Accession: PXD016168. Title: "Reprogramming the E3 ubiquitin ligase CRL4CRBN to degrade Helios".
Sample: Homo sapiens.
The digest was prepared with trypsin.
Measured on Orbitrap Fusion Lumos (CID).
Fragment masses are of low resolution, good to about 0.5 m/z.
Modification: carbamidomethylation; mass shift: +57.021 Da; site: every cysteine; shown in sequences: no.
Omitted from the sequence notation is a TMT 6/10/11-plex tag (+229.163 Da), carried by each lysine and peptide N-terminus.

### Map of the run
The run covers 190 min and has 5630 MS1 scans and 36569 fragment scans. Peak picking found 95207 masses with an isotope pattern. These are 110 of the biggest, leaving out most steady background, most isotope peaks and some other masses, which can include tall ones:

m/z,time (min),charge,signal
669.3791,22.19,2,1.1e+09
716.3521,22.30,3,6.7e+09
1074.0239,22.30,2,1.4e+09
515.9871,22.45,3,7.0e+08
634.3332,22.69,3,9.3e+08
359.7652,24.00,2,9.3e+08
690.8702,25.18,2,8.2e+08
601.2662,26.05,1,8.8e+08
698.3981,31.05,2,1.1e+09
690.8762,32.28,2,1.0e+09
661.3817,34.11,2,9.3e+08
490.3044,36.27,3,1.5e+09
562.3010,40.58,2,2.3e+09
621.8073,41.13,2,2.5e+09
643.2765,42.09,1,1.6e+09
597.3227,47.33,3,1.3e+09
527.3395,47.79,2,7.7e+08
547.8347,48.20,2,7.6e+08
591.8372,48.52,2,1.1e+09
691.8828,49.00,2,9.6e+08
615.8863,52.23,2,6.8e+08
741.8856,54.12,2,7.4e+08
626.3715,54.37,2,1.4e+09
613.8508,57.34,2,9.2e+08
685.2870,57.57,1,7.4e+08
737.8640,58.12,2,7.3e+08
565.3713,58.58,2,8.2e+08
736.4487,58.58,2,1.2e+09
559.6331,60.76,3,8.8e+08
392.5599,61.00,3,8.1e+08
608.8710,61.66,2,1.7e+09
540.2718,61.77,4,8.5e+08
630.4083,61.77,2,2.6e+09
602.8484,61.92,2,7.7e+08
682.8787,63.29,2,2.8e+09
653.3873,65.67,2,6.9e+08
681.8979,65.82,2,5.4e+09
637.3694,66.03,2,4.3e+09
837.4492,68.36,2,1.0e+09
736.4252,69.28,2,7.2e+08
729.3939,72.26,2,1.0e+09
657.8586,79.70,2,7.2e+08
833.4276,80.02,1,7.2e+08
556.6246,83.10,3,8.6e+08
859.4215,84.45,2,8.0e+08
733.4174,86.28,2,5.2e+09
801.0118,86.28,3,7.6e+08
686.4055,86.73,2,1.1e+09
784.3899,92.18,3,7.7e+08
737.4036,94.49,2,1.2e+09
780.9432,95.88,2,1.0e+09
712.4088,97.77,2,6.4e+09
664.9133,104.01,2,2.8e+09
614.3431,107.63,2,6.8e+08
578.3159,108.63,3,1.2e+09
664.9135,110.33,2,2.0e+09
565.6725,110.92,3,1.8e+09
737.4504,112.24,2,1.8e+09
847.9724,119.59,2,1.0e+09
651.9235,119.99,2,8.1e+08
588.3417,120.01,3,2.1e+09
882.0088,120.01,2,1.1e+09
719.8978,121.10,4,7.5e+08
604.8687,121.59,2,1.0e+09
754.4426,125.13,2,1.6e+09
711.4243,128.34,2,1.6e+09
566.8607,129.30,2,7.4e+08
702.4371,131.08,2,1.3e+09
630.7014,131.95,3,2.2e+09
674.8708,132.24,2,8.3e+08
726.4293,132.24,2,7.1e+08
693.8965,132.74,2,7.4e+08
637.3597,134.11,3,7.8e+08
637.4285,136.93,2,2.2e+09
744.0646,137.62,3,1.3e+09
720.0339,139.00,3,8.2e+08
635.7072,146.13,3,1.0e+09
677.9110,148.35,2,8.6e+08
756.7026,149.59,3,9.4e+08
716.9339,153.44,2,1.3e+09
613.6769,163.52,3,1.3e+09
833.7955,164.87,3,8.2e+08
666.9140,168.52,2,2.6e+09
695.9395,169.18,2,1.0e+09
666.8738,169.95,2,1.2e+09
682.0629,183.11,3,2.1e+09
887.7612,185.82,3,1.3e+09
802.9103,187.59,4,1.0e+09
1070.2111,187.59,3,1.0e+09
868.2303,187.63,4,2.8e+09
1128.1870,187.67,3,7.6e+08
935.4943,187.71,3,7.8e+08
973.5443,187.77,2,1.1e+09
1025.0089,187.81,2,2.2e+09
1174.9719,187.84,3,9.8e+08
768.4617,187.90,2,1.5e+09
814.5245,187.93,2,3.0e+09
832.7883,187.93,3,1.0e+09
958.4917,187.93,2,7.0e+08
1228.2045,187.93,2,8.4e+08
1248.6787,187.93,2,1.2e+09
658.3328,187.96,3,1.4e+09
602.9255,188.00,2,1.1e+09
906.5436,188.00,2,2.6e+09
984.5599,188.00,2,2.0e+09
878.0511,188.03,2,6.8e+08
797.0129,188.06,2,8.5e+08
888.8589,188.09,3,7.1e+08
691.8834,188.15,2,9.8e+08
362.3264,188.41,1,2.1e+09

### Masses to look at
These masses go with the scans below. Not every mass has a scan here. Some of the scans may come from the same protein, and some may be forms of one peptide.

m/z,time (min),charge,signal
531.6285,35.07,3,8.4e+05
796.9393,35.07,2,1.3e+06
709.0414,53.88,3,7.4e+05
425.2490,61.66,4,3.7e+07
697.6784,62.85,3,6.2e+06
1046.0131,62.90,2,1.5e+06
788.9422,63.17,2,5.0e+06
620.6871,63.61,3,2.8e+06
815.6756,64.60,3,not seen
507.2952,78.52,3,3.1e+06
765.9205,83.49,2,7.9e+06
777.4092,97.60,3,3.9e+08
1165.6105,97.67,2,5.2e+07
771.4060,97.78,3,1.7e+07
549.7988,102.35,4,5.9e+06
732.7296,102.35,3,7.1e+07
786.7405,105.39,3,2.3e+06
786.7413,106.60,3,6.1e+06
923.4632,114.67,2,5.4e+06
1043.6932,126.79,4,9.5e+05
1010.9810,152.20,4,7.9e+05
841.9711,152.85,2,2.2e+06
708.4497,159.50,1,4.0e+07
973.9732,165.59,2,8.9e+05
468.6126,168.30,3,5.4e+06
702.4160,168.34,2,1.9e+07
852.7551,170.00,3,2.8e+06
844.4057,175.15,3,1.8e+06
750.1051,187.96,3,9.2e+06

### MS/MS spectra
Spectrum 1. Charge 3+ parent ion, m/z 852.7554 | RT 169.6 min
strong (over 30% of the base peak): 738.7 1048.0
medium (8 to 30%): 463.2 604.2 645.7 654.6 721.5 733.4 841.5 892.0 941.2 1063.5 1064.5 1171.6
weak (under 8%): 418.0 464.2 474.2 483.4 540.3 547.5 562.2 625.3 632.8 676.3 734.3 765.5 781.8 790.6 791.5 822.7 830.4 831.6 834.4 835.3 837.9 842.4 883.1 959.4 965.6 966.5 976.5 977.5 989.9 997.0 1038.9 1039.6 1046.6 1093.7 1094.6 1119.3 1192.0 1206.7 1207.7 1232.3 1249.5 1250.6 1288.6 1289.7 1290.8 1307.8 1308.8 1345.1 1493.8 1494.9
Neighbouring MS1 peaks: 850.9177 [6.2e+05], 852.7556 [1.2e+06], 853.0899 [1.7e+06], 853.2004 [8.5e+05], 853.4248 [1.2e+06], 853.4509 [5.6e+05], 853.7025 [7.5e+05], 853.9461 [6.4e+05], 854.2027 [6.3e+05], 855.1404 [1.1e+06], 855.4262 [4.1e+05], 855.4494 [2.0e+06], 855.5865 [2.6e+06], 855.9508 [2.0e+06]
Putative peptide: FYPQSLQLTWSENGNVCQR, firm
Peak identities: y3 at 463.2; y3 isotope at 464.2; b2 at 540.3; y4 at 562.2; b8++ at 604.2; y10++ at 625.3; b9-H2O++ at 645.7; b9++ at 654.6; y5 at 676.3; y6 at 733.4; y6 isotope at 734.3; b10-H2O++ at 738.7; b4 at 765.5; y7-NH3 at 830.4; y7-NH3 isotope at 831.6; b5-H2O at 834.4; b14++ at 941.2; y8-NH3 at 959.4; b6 at 965.6; y8 at 976.5; y8 isotope at 977.5; b16++ at 1048.0; y9 at 1063.5; y9 isotope at 1064.5; b7 at 1093.7; b8 at 1206.7; b8 isotope at 1207.7; y10 at 1249.5; b9 at 1307.8; b10 at 1493.8; b10 isotope at 1494.9

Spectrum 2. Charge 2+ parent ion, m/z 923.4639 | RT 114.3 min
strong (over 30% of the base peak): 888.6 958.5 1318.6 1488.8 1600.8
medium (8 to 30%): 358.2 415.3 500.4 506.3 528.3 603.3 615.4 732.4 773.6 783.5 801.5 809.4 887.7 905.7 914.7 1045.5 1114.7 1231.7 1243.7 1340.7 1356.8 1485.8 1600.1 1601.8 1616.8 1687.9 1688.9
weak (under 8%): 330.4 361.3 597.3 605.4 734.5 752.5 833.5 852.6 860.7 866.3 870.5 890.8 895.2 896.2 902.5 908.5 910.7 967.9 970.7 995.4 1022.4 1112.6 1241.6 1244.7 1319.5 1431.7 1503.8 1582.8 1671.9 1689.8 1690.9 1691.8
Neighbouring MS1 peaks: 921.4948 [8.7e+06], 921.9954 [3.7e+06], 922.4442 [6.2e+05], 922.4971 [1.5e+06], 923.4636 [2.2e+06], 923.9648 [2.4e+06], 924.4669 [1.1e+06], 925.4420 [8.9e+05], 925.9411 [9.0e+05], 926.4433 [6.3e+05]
Putative peptide: QGISWSPEEIEDAR, firm
Peak identities: a1 at 330.4; b1 at 358.2; y3 at 361.3; b2 at 415.3; a3 at 500.4; b3 at 528.3; b4-H2O at 597.3; y5 at 603.3; b4 at 615.4; y6 at 732.4; a5 at 773.6; b5-H2O at 783.5; b5 at 801.5; b6-H2O at 870.5; b6 at 888.6; precursor-H2O++ at 914.7; y8 at 958.5; y9 at 1045.5; b8 at 1114.7; y10 at 1231.7; b9 at 1243.7; b9 isotope at 1244.7; y11 at 1318.6; y11 isotope at 1319.5; b10 at 1356.8; y12 at 1431.7; b11 at 1485.8; y13 at 1488.8; b12-H2O at 1582.8; b12 at 1600.8; b12 isotope at 1601.8; b13 at 1671.9

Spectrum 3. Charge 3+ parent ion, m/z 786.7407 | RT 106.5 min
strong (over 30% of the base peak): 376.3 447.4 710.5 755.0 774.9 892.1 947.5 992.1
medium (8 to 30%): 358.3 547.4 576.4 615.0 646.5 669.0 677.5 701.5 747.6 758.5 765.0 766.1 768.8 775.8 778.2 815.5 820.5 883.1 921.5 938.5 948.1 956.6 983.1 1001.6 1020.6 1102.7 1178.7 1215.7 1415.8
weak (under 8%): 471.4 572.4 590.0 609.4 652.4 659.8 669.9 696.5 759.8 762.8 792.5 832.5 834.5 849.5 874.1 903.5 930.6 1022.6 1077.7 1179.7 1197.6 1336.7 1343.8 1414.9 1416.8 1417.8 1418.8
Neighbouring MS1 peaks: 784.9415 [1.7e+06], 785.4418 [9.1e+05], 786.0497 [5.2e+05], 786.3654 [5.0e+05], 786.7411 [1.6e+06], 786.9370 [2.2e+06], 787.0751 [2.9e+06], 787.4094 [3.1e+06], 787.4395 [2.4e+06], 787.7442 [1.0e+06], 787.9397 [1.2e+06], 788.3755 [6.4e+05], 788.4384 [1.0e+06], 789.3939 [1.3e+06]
Putative peptide: FGIVTSS[Formyl]AGTGTTEDTEAK, fair; or FGIVTS[Formyl]SAGTGTTEDTEAK, speculative
Same sequence; the site is what is uncertain.
Peak identities for the first candidate: y1-H2O at 358.3; y1 at 376.3; y2 at 447.4; b3 at 547.4; y3 at 576.4; b10++ at 590.0; b11-H2O++ at 609.4; b4 at 646.5; b12-H2O++ at 659.8; b12++ at 669.0; y4 at 677.5; y12-H2O++ at 696.5; b13-H2O++ at 710.5; b5 at 747.6; y13++ at 762.8; b14-H2O++ at 774.9; y5 at 792.5; b15-H2O++ at 832.5; b6 at 834.5; b16-H2O++ at 883.1; b16++ at 892.1; y6-H2O at 903.5; y6 at 921.5; b17-H2O++ at 947.5; b17++ at 956.6; b18-H2O++ or y18-NH3++ at 983.1; b18++ at 992.1; b8 at 1020.6; y7 at 1022.6; b9 at 1077.7; b10 at 1178.7; b10 isotope at 1179.7; b12 at 1336.7

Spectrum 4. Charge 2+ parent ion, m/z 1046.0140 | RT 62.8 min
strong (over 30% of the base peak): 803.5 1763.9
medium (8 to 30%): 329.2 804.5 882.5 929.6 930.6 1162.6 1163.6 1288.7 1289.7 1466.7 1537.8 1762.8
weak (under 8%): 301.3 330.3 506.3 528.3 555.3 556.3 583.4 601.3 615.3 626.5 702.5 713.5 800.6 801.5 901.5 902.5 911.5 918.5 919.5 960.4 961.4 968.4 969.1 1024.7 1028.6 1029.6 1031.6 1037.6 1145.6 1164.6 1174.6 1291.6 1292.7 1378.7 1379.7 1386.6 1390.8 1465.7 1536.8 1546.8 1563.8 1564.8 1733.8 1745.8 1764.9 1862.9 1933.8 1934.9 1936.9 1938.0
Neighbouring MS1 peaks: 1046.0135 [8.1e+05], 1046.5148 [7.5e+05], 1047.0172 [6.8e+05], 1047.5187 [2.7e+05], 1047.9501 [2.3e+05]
Putative peptide: VPEASSEPFDTSSPQAGR, firm
Peak identities: a1 at 301.3; b1 at 329.2; y5 at 528.3; b3 at 555.3; y6 at 615.3; b4 at 626.5; y7 at 702.5; b5 at 713.5; b6 at 800.6; y8 at 803.5; b7-H2O at 911.5; y9 at 918.5; y9 isotope at 919.5; b7 at 929.6; b7 isotope at 930.6; y11 at 1162.6; b10 at 1288.7; y12 at 1291.6; y13 at 1378.7; y14 at 1465.7; y15 at 1536.8; b13-NH3 at 1546.8; b13 at 1563.8; y17-NH3 at 1745.8; y17 at 1762.8

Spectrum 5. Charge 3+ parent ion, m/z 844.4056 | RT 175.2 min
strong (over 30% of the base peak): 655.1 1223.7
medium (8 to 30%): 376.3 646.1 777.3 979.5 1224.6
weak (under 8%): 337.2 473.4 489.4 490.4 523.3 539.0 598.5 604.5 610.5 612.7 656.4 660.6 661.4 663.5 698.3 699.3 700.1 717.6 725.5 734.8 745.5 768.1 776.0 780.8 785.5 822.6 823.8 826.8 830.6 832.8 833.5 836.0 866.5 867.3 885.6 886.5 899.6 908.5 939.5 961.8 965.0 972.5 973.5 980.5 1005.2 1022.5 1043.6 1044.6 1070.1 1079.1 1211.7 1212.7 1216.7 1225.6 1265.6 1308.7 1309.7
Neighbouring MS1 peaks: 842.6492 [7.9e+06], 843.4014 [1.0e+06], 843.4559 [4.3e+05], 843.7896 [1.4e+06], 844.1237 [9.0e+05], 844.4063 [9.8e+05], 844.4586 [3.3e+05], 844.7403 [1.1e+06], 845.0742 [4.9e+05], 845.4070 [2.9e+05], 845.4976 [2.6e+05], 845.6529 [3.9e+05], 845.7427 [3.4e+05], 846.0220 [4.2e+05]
Putative peptide: MCTEDLPFPPAASCDSFK, firm
Peak identities: y1 at 376.3; y2 at 523.3; y10-H2O++ at 646.1; y10++ at 655.1; y4 at 725.5; y12++ at 777.3; b5 at 866.5; b5 isotope at 867.3; y5 at 885.6; y6 at 972.5; y6 isotope at 973.5; b6 at 979.5; b6 isotope at 980.5; y7 at 1043.6; y7 isotope at 1044.6; y9 at 1211.7; y9 isotope at 1212.7; b8 at 1223.7; b8 isotope at 1224.6; y10 at 1308.7; y10 isotope at 1309.7

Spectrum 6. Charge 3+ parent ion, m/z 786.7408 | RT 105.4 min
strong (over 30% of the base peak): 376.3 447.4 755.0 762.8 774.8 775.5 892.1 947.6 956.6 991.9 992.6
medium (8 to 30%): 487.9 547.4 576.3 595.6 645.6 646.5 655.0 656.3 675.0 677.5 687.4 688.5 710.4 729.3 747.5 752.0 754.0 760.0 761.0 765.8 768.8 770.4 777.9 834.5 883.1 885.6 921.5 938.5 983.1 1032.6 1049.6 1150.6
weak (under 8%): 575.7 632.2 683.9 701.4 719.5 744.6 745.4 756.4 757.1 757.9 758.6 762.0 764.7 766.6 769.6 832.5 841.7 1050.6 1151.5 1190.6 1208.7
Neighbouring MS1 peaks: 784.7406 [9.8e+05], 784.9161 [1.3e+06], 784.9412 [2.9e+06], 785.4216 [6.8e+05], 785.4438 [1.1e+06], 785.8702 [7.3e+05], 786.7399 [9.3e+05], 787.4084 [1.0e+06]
Putative peptide: FGIVTSSAGTGTT[Formyl]EDTEAK, fair; or FGIVTSSAGTGTTEDT[Formyl]EAK, speculative; or FGIVTSSAGTGT[Formyl]TEDTEAK, speculative
Same sequence; the site is what is uncertain.
Peak identities for the first candidate: y1 at 376.3; y2 at 447.4; b3 at 547.4; y3 or y8++ at 576.3; b11-H2O++ at 595.6; b4 at 646.5; b12++ at 655.0; y11-H2O++ at 675.0; y4 at 677.5; y11++ at 683.9; b13-H2O++ or y12-H2O++ at 710.4; b5 at 747.5; y13-H2O++ at 754.0; y13++ at 762.8; b15-H2O++ at 832.5; b6 at 834.5; b15++ at 841.7; b16-H2O++ at 883.1; b16++ at 892.1; y6 or b7 at 921.5; b17-H2O++ at 947.6; b17++ at 956.6; b18++ or y18++ at 991.9; b8 at 992.6; y7-H2O at 1032.6; b9 at 1049.6; b10 at 1150.6; y9-H2O at 1190.6; y9 at 1208.7

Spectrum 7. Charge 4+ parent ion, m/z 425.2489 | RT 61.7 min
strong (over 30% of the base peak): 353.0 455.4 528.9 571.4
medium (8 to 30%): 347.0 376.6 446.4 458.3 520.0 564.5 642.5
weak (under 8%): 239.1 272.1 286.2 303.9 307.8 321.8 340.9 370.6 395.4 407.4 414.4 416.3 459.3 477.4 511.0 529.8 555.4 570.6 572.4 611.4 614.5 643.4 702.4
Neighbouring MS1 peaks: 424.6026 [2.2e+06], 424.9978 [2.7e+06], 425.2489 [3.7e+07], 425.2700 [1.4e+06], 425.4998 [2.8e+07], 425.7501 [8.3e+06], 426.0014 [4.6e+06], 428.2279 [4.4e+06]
Putative peptide: LDIAFGTHHTK, firm
Peak identities: b4++ at 321.8; y7+++ at 353.0; y8+++ or y4++ at 376.6; b5++ at 395.4; y9+++ at 414.4; y6-H2O++ at 446.4; y6++ at 455.4; b2 at 458.3; b2 isotope at 459.3; y7-H2O++ at 520.0; y7++ at 528.9; y8++ at 564.5; b3 at 571.4; b3 isotope at 572.4; b4 at 642.5; b4 isotope at 643.4

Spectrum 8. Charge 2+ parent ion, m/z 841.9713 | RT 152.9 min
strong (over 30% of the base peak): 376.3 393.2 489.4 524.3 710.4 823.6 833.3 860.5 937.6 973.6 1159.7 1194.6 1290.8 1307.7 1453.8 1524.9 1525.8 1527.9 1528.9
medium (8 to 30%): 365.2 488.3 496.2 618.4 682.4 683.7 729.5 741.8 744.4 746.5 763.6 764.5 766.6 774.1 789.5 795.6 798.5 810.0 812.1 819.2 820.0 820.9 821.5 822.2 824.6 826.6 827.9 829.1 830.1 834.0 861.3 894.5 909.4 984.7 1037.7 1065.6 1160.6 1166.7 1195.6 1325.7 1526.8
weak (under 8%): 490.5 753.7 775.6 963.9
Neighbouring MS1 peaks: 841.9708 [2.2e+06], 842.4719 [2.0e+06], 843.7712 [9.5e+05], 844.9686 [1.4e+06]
Putative peptide: YMWINQELK, firm
Peak identities: a1 at 365.2; y1 at 376.3; b1 at 393.2; y2 at 489.4; y2 isotope at 490.5; a2 at 496.2; b2 at 524.3; y3 at 618.4; a3 at 682.4; b3 at 710.4; y4-NH3 at 729.5; y4 at 746.5; b4 at 823.6; b4 isotope at 824.6; precursor-H2O++ at 833.3; y5 at 860.5; b5 at 937.6; y6 at 973.6; b6 at 1065.6; y7 at 1159.7; y7 isotope at 1160.6; b7 at 1194.6; b7 isotope at 1195.6; y8 at 1290.8; b8 at 1307.7

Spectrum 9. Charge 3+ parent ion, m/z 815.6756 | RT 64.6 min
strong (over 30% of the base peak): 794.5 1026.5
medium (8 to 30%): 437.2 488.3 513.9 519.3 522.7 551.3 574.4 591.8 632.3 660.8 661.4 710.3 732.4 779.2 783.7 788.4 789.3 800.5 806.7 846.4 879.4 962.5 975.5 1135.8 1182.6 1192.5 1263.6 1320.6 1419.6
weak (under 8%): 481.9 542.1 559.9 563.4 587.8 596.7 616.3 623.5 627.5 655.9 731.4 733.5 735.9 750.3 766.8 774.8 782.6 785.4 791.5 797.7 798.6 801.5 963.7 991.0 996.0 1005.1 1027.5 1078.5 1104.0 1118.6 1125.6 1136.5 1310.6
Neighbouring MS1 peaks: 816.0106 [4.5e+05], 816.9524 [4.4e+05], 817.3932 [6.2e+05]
Putative peptide: no peptide assigned

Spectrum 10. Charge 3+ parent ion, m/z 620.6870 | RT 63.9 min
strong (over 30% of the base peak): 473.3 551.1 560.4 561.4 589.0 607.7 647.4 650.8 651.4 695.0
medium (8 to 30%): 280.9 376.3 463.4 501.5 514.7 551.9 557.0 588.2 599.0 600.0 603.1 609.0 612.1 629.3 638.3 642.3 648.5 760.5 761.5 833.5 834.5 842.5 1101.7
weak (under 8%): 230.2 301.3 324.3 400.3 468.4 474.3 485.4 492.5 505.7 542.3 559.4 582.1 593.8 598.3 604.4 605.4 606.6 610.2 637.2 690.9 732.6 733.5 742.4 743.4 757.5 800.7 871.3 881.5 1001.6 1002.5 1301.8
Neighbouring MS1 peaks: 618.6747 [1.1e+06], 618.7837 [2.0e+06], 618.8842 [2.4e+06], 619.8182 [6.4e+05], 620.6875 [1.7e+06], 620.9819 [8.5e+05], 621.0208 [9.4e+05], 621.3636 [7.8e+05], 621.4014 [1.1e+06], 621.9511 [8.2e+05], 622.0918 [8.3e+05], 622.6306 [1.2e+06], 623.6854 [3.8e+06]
Putative peptide: GTDTQTPAVLSPSK, firm
Peak identities: y3++ at 280.9; y4++ at 324.3; y1 at 376.3; y2 at 463.4; b3-H2O at 485.4; b8-H2O++ at 492.5; b8++ at 501.5; y8++ at 514.7; b9++ at 551.1; y3 at 560.4; b4 at 604.4; b10++ at 607.7; y10++ or y4-H2O at 629.3; b11-H2O++ or b11-NH3++ at 642.3; y4 at 647.4; b11++ at 650.8; b5 at 732.6; y5 at 760.5; b6 at 833.5; y6-NH3 at 842.5; b8 at 1001.6

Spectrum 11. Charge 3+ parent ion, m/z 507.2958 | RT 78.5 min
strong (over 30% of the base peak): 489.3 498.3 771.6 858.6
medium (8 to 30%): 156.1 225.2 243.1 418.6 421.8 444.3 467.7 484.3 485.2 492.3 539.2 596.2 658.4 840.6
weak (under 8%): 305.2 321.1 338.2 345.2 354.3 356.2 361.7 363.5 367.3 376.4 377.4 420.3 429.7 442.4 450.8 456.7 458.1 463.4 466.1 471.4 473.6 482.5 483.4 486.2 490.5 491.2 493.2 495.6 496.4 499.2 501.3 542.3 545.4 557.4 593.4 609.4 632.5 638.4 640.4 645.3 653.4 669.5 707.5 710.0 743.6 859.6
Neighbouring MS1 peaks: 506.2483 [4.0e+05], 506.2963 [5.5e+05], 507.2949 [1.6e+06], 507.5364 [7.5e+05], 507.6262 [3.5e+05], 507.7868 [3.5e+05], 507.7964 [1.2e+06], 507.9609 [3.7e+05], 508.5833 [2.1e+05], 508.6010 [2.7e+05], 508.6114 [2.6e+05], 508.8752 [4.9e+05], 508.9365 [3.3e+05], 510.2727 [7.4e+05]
Putative peptide: no peptide assigned

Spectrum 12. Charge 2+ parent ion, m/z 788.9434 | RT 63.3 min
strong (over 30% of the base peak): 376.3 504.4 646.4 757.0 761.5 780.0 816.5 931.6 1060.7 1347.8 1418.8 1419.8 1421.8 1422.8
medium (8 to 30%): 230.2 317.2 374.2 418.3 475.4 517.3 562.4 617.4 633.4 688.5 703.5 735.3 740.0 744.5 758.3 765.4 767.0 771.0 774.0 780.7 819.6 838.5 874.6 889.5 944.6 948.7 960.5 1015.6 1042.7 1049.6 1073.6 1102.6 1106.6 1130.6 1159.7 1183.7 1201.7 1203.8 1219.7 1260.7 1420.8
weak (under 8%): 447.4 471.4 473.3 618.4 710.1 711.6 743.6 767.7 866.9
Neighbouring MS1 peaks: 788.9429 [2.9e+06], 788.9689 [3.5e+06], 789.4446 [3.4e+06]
Putative peptide: SGPGTEMALGAK, firm
Peak identities: b1 at 317.2; b2 at 374.2; y1 at 376.3; y2 at 447.4; b3 at 471.4; y3 at 504.4; y4 at 617.4; y4 isotope at 618.4; y5 at 688.5; b6 at 758.3; precursor-H2O++ at 780.0; y6 at 819.6; b7 at 889.5; y7-NH3 at 931.6; y7 at 948.7; b8 at 960.5; y8 at 1049.6; b9 at 1073.6; a10 at 1102.6; y9 at 1106.6; b10 at 1130.6; b11-H2O at 1183.7; b11 at 1201.7; y10 at 1203.8; y11 at 1260.7

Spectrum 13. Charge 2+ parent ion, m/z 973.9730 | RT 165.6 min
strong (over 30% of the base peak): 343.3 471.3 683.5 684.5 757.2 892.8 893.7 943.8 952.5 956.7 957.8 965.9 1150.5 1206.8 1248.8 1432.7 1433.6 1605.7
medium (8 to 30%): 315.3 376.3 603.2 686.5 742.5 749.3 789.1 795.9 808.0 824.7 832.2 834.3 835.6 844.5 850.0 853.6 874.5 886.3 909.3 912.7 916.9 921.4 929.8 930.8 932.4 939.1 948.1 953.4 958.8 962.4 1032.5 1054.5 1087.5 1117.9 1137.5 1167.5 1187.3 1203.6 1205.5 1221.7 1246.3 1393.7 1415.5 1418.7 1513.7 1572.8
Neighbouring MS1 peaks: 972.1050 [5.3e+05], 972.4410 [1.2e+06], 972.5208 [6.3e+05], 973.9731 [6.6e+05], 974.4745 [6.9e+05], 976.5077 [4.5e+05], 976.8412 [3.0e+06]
Putative peptide: no confident match

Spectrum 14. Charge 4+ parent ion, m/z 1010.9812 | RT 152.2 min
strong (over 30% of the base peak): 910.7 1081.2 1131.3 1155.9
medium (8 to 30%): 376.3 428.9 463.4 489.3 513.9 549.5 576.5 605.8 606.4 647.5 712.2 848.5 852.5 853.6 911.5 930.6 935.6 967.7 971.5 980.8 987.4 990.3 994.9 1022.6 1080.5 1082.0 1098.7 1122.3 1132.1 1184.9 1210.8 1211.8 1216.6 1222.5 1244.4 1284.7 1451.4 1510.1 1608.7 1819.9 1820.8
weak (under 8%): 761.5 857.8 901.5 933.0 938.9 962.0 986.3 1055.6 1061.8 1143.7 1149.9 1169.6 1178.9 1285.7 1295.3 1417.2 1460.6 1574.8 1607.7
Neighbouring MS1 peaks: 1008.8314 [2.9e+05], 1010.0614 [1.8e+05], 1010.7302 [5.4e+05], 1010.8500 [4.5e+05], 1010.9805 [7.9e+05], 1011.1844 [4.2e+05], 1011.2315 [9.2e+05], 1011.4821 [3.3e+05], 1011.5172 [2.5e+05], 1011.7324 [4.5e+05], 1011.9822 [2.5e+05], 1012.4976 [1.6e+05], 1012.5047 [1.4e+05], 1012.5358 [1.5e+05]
Putative peptide: DPLEEMAHLGNYDSGTAETPETDESVSSSNASLK at M+1, fair; or DPLEEMAHLGN[Deamidated]YDSGTAETPETDESVSSSNASLK, speculative
The 1 Da shift has two readings: isotope or deamidation.
Peak identities for the first candidate: y1 at 376.3; y2 at 489.3; y3 at 576.5; y4 at 647.5; y5 at 761.5; y6 at 848.5; b13++ at 857.8; b14++ at 901.5; y7 at 935.6; b16++ at 980.8; a7 at 987.4; y8 at 1022.6; b18++ at 1080.5; b19-H2O++ at 1122.3; b19++ at 1131.3; b21++ at 1244.4; b25-H2O++ at 1451.4; b25++ at 1460.6; b26++ at 1510.1

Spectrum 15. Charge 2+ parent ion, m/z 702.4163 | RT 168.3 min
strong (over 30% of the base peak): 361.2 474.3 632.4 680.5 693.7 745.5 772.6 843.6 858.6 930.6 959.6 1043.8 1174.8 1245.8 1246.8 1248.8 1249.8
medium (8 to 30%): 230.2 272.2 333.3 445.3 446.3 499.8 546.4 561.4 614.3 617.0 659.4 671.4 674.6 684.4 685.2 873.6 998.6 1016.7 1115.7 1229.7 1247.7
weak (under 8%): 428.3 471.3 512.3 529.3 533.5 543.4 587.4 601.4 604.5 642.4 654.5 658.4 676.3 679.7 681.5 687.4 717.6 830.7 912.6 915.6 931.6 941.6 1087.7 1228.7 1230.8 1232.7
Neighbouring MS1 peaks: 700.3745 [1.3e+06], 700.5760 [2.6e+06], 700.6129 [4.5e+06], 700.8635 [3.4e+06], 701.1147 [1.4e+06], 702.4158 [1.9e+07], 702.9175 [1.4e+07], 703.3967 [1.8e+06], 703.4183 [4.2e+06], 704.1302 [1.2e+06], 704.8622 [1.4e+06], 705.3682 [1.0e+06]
Putative peptide: MLSALLTGVNR, firm
Peak identities: y2-NH3 at 272.2; a1 at 333.3; b1 at 361.2; y4-NH3 at 428.3; y4 at 445.3; b2 at 474.3; y5-NH3 at 529.3; a3 at 533.5; b3-H2O at 543.4; y5 at 546.4; b3 at 561.4; a4 at 604.5; b4-H2O at 614.3; b4 at 632.4; y6-NH3 at 642.4; y6 at 659.4; precursor-H2O++ at 693.7; a5 at 717.6; b5 at 745.5; y7 at 772.6; y8 at 843.6; b6 at 858.6; y9-H2O at 912.6; y9 at 930.6; b7-H2O at 941.6; b7 at 959.6; b8-H2O at 998.6; b8 at 1016.7; y10 at 1043.8; a9 at 1087.7; b9 at 1115.7; b10 at 1229.7; b10 isotope at 1230.8

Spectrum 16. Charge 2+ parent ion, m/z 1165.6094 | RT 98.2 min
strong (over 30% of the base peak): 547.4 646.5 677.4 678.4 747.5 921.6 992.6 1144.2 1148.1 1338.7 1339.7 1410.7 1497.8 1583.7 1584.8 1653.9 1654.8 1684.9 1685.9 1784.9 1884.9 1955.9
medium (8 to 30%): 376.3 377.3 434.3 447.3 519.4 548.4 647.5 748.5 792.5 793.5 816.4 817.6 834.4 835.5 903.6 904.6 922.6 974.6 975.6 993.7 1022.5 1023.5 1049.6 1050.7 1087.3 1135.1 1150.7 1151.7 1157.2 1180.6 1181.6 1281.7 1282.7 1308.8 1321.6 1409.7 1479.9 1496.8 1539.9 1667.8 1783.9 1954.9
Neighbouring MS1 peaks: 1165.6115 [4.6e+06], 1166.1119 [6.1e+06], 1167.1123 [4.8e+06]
Putative peptide: FGIVTSSAGTGTTEDTEAK, firm
Peak identities: y1 at 376.3; b1 at 377.3; b2 at 434.3; y2 at 447.3; a3 at 519.4; b3 at 547.4; b4 at 646.5; b4 isotope at 647.5; y4 at 677.4; y4 isotope at 678.4; b5 at 747.5; b5 isotope at 748.5; y5 at 792.5; b6-H2O at 816.4; b6 at 834.4; b6 isotope at 835.5; b7-H2O at 903.6; b7 or y6 at 921.6; b8-H2O at 974.6; b8-NH3 at 975.6; b8 at 992.6; y7 at 1022.5; y7 isotope at 1023.5; b9 at 1049.6; b9 isotope at 1050.7; b10 at 1150.7; y9 at 1180.6; y10 at 1281.7; y10 isotope at 1282.7; b12 at 1308.8; y11-NH3 at 1321.6; y11 at 1338.7; y12 at 1409.7; y13 at 1496.8; y14 at 1583.7; b15 at 1653.9; y15-NH3 at 1667.8; y15 at 1684.9; y16 at 1783.9; b18 at 1954.9; b18 isotope at 1955.9

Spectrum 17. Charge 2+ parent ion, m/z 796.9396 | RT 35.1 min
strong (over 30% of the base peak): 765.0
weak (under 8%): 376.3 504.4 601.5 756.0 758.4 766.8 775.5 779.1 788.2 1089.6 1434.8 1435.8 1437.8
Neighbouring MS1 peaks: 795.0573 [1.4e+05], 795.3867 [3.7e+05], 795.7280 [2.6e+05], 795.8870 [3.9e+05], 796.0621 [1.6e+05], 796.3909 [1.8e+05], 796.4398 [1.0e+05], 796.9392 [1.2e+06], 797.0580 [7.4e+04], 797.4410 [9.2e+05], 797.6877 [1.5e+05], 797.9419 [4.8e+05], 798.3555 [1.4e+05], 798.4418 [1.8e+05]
Against scan 12, the neutral mass is about 15.99 Da heavier. Shared peaks include that scan's b6, y1 and y3. Shifted by that mass: that scan's b9 to 1089.6.
Putative peptide: SGPGTEM[Oxidation]ALGAK, good
Peak identities: y1 at 376.3; y3 at 504.4; b6 at 758.4; precursor-H2O++ at 788.2; b9 at 1089.6

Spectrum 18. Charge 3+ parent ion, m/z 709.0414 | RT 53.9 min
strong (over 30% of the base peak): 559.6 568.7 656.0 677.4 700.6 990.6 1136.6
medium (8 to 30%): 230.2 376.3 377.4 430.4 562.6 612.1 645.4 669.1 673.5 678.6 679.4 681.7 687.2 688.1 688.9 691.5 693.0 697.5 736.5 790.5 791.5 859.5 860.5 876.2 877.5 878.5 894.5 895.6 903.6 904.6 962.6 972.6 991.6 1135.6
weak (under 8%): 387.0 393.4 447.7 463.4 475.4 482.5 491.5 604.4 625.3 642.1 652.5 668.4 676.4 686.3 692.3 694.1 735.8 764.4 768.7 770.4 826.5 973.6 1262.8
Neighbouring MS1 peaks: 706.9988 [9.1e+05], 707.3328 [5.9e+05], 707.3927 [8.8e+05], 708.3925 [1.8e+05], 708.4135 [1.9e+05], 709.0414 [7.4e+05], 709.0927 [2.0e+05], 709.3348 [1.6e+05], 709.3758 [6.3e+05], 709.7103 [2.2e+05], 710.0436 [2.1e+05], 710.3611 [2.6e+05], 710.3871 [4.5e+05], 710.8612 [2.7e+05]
Putative peptide: SLSSGESLPGSPTHSLSPR, firm
Peak identities: b2 at 430.4; y9-H2O++ at 482.5; y9++ at 491.5; y11-H2O++ or y5 at 559.6; y11++ at 568.7; b4 at 604.4; b12-H2O++ at 656.0; y13++ at 668.4; y6-NH3 at 679.4; b6 at 790.5; b6 isotope at 791.5; b7-H2O at 859.5; b7-H2O isotope at 860.5; b7 at 877.5; b7 isotope at 878.5; y8 at 894.5; y8 isotope at 895.6; a8 at 962.6; b8-H2O at 972.6; b8-H2O isotope at 973.6; b8 at 990.6; y11 at 1135.6

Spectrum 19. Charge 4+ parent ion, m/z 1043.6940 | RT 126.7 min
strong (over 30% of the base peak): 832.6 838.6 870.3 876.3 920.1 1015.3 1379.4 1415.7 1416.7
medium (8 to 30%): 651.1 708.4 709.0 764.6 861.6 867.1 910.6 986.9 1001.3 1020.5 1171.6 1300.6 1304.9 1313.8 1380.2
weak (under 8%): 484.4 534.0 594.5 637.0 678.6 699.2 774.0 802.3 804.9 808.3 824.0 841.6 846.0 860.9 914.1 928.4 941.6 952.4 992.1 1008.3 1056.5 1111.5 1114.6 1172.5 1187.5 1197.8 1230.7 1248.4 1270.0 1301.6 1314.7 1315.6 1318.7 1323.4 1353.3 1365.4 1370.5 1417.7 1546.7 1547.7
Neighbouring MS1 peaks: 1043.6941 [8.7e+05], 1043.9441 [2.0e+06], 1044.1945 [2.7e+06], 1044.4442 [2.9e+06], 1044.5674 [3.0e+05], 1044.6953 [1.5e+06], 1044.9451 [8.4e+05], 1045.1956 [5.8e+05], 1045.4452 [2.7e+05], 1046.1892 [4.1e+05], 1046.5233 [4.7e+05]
Putative peptide: EQAGSHAGVCEGDGCHPDASCTLMPFGASDCVTDHLP, firm
Peak identities: b8++ at 484.4; b9++ at 534.0; b11++ at 678.6; y13++ at 708.4; b13++ at 764.6; y14++ at 774.0; b22+++ at 838.6; y7 at 841.6; b23+++ at 876.3; b7 at 910.6; b24+++ at 920.1; b16++ at 941.6; b26+++ at 1001.3; b27+++ at 1020.5; y10 at 1114.6; y11 at 1171.6; y11 isotope at 1172.5; y12-H2O at 1300.6; y12-H2O isotope at 1301.6; b23++ at 1313.8; y12 at 1318.7; y24++ at 1323.4; b24++ at 1379.4; y13 at 1415.7; y13 isotope at 1416.7; y14 at 1546.7; y14 isotope at 1547.7

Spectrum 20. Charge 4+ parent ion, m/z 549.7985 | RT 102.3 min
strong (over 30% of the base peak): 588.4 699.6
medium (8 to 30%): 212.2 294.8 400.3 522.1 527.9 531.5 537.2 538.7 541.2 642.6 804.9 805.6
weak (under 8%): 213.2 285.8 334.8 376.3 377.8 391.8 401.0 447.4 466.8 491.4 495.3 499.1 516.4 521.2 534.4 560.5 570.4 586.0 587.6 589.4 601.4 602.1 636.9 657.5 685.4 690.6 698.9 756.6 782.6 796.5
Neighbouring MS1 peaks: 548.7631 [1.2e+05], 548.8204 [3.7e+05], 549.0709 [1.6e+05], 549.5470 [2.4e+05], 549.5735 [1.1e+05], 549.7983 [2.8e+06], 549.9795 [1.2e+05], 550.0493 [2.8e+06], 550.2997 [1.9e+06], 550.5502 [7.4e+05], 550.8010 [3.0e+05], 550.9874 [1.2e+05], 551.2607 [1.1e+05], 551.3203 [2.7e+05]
Putative peptide: LMHLTSEELNPNPDK, firm
Peak identities: y3++ at 294.8; y1 at 376.3; y5++ at 400.3; y2 at 491.4; y3-H2O at 570.4; b8++ at 586.0; y3 at 588.4; y3 isotope at 589.4; b9++ at 642.6; y4-NH3 at 685.4; b10++ at 699.6; b12++ at 804.9

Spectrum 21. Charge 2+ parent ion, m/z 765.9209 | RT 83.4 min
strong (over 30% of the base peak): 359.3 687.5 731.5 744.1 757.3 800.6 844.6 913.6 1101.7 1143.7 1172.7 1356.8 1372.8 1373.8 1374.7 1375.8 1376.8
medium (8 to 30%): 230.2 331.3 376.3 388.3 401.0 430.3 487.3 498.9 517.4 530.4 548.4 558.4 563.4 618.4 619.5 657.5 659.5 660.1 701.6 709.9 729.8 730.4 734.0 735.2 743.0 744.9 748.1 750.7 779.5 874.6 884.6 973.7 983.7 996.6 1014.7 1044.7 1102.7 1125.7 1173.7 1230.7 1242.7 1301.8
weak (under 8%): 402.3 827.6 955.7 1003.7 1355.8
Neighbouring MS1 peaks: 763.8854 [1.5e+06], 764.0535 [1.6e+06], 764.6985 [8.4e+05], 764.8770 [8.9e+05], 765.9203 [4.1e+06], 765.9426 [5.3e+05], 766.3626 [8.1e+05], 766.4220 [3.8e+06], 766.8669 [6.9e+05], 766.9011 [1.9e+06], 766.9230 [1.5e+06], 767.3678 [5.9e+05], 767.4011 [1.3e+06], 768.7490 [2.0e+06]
Putative peptide: EAGAELLTEVNR, firm
Peak identities: a1 at 331.3; b1 at 359.3; y3 at 388.3; a2 at 402.3; b2 at 430.3; b3 at 487.3; y4 at 517.4; a4 at 530.4; b4 at 558.4; y5 at 618.4; a5 at 659.5; b5 at 687.5; y6 at 731.5; precursor-H2O++ at 757.3; b6 at 800.6; y7-NH3 at 827.6; y7 at 844.6; b7 at 913.6; y8-H2O at 955.7; y8 at 973.7; b8-H2O at 996.6; b8 at 1014.7; y9 at 1044.7; y10 at 1101.7; y10 isotope at 1102.7; b9-H2O at 1125.7; b9 at 1143.7; y11 at 1172.7; y11 isotope at 1173.7; b10 at 1242.7; b11 at 1356.8

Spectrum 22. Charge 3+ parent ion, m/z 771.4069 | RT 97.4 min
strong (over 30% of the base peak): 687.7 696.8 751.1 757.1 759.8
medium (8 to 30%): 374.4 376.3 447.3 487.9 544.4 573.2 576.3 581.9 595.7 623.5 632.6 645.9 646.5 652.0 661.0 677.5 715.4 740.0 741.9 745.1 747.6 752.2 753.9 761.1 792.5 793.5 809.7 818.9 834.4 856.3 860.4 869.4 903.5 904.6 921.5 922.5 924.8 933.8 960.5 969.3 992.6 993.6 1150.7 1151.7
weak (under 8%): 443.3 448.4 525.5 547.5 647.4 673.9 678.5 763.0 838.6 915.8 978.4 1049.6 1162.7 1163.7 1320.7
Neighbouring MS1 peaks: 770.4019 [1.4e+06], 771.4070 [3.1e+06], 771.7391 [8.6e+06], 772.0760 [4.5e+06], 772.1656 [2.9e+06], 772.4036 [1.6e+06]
Compared with scan 16, this peptide measures about 18.01 Da lighter. Recurring here: that scan's b5, b8, b9, b10, y1, y2, y4 and y5. Shifted by that mass: that scan's y9 to 1162.7, y11 to 1320.7.
Putative peptide: FGIVTSSAGTGT[Dehydrated]TEDTEAK, tentative; or FGIVTSSAGTGTTE[Dehydrated]DTEAK, speculative; or FGIVTSSAGTGTT[Dehydrated]EDTEAK, speculative; or FGIVTSSAGT[Dehydrated]GTTEDTEAK, speculative
Same sequence; the site is what is uncertain.
Peak identities for the first candidate: y1 at 376.3; y2 at 447.3; y2 isotope at 448.4; b9++ at 525.5; b3 at 547.5; y3 or b10++ at 576.3; y9++ at 581.9; y10-H2O++ at 623.5; y10++ at 632.6; b12++ at 645.9; b4 at 646.5; b4 isotope at 647.4; y11-H2O++ at 652.0; y11++ at 661.0; y4 at 677.5; y12++ or b13++ at 696.8; y13++ at 740.0; b5 at 747.6; b14++ at 761.1; y5 at 792.5; y5 isotope at 793.5; b16++ at 869.4; b7-H2O or y6-H2O at 903.5; y6 or b7 at 921.5; b17++ at 933.8; b18++ at 969.3; b8 at 992.6; b9 at 1049.6; b10 at 1150.7; y9 at 1162.7; y11 at 1320.7

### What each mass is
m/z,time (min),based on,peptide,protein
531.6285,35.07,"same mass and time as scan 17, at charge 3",SGPGTEM[Oxidation]ALGAK,SIRPG
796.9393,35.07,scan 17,SGPGTEM[Oxidation]ALGAK,SIRPG
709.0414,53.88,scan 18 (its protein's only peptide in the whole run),SLSSGESLPGSPTHSLSPR,MAST4 (rests on one peptide)
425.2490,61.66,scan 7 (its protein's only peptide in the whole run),LDIAFGTHHTK,TDP1 (rests on one peptide)
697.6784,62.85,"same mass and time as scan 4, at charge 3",VPEASSEPFDTSSPQAGR,ZHX3
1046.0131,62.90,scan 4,VPEASSEPFDTSSPQAGR,ZHX3
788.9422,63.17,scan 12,SGPGTEMALGAK,SIRPG
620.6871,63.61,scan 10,GTDTQTPAVLSPSK,NOP2
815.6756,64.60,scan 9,unknown,-
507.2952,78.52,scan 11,unknown,-
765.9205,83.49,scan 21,EAGAELLTEVNR,KIF7
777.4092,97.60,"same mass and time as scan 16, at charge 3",FGIVTSSAGTGTTEDTEAK,SARNP
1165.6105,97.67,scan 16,FGIVTSSAGTGTTEDTEAK,SARNP
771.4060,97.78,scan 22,FGIVTSSAGTGT[Dehydrated]TEDTEAK (site uncertain),SARNP
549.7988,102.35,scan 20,LMHLTSEELNPNPDK,NUDCD1
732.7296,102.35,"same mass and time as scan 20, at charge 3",LMHLTSEELNPNPDK,NUDCD1
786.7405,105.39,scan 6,FGIVTSSAGTGTT[Formyl]EDTEAK (site uncertain),SARNP
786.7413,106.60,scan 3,FGIVTSS[Formyl]AGTGTTEDTEAK (site uncertain),SARNP
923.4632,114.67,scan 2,QGISWSPEEIEDAR,ZHX3
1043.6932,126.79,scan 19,EQAGSHAGVCEGDGCHPDASCTLMPFGASDCVTDHLP,SH2B1
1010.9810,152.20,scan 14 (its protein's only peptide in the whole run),DPLEEMAHLGNYDSGTAETPETDESVSSSNASLK at M+1 (uncertain),MAST4 (rests on one peptide)
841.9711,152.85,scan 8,YMWINQELK,KIF7
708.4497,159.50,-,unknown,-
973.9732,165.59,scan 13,unknown,-
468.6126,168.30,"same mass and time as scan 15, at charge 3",MLSALLTGVNR,CEBPZ
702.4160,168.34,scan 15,MLSALLTGVNR,CEBPZ
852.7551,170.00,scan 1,FYPQSLQLTWSENGNVCQR,SIRPG
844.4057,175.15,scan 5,MCTEDLPFPPAASCDSFK,PISD
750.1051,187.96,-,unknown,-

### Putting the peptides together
- Scans 1, 12 and 17: 2 peptides of Signal-regulatory protein gamma (SIRPG, Q9P1W8). These scans cover residues 134-145 and 276-294 of its 387 residues.
- Scans 2 and 4: 2 peptides of Zinc fingers and homeoboxes protein 3 (ZHX3, Q9H4I2). These scans cover residues 359-372 and 934-951 of its 956 residues.
- Scans 8 and 21: 2 peptides of Kinesin-like protein KIF7 (KIF7, Q2M1P5). These scans cover residues 603-614 and 1200-1208 of its 1343 residues.
- Scans 14 and 18: 2 peptides of Microtubule-associated serine/threonine-protein kinase 4 (MAST4, O15021). These scans cover residues 527-560 and 1290-1308 of its 2623 residues.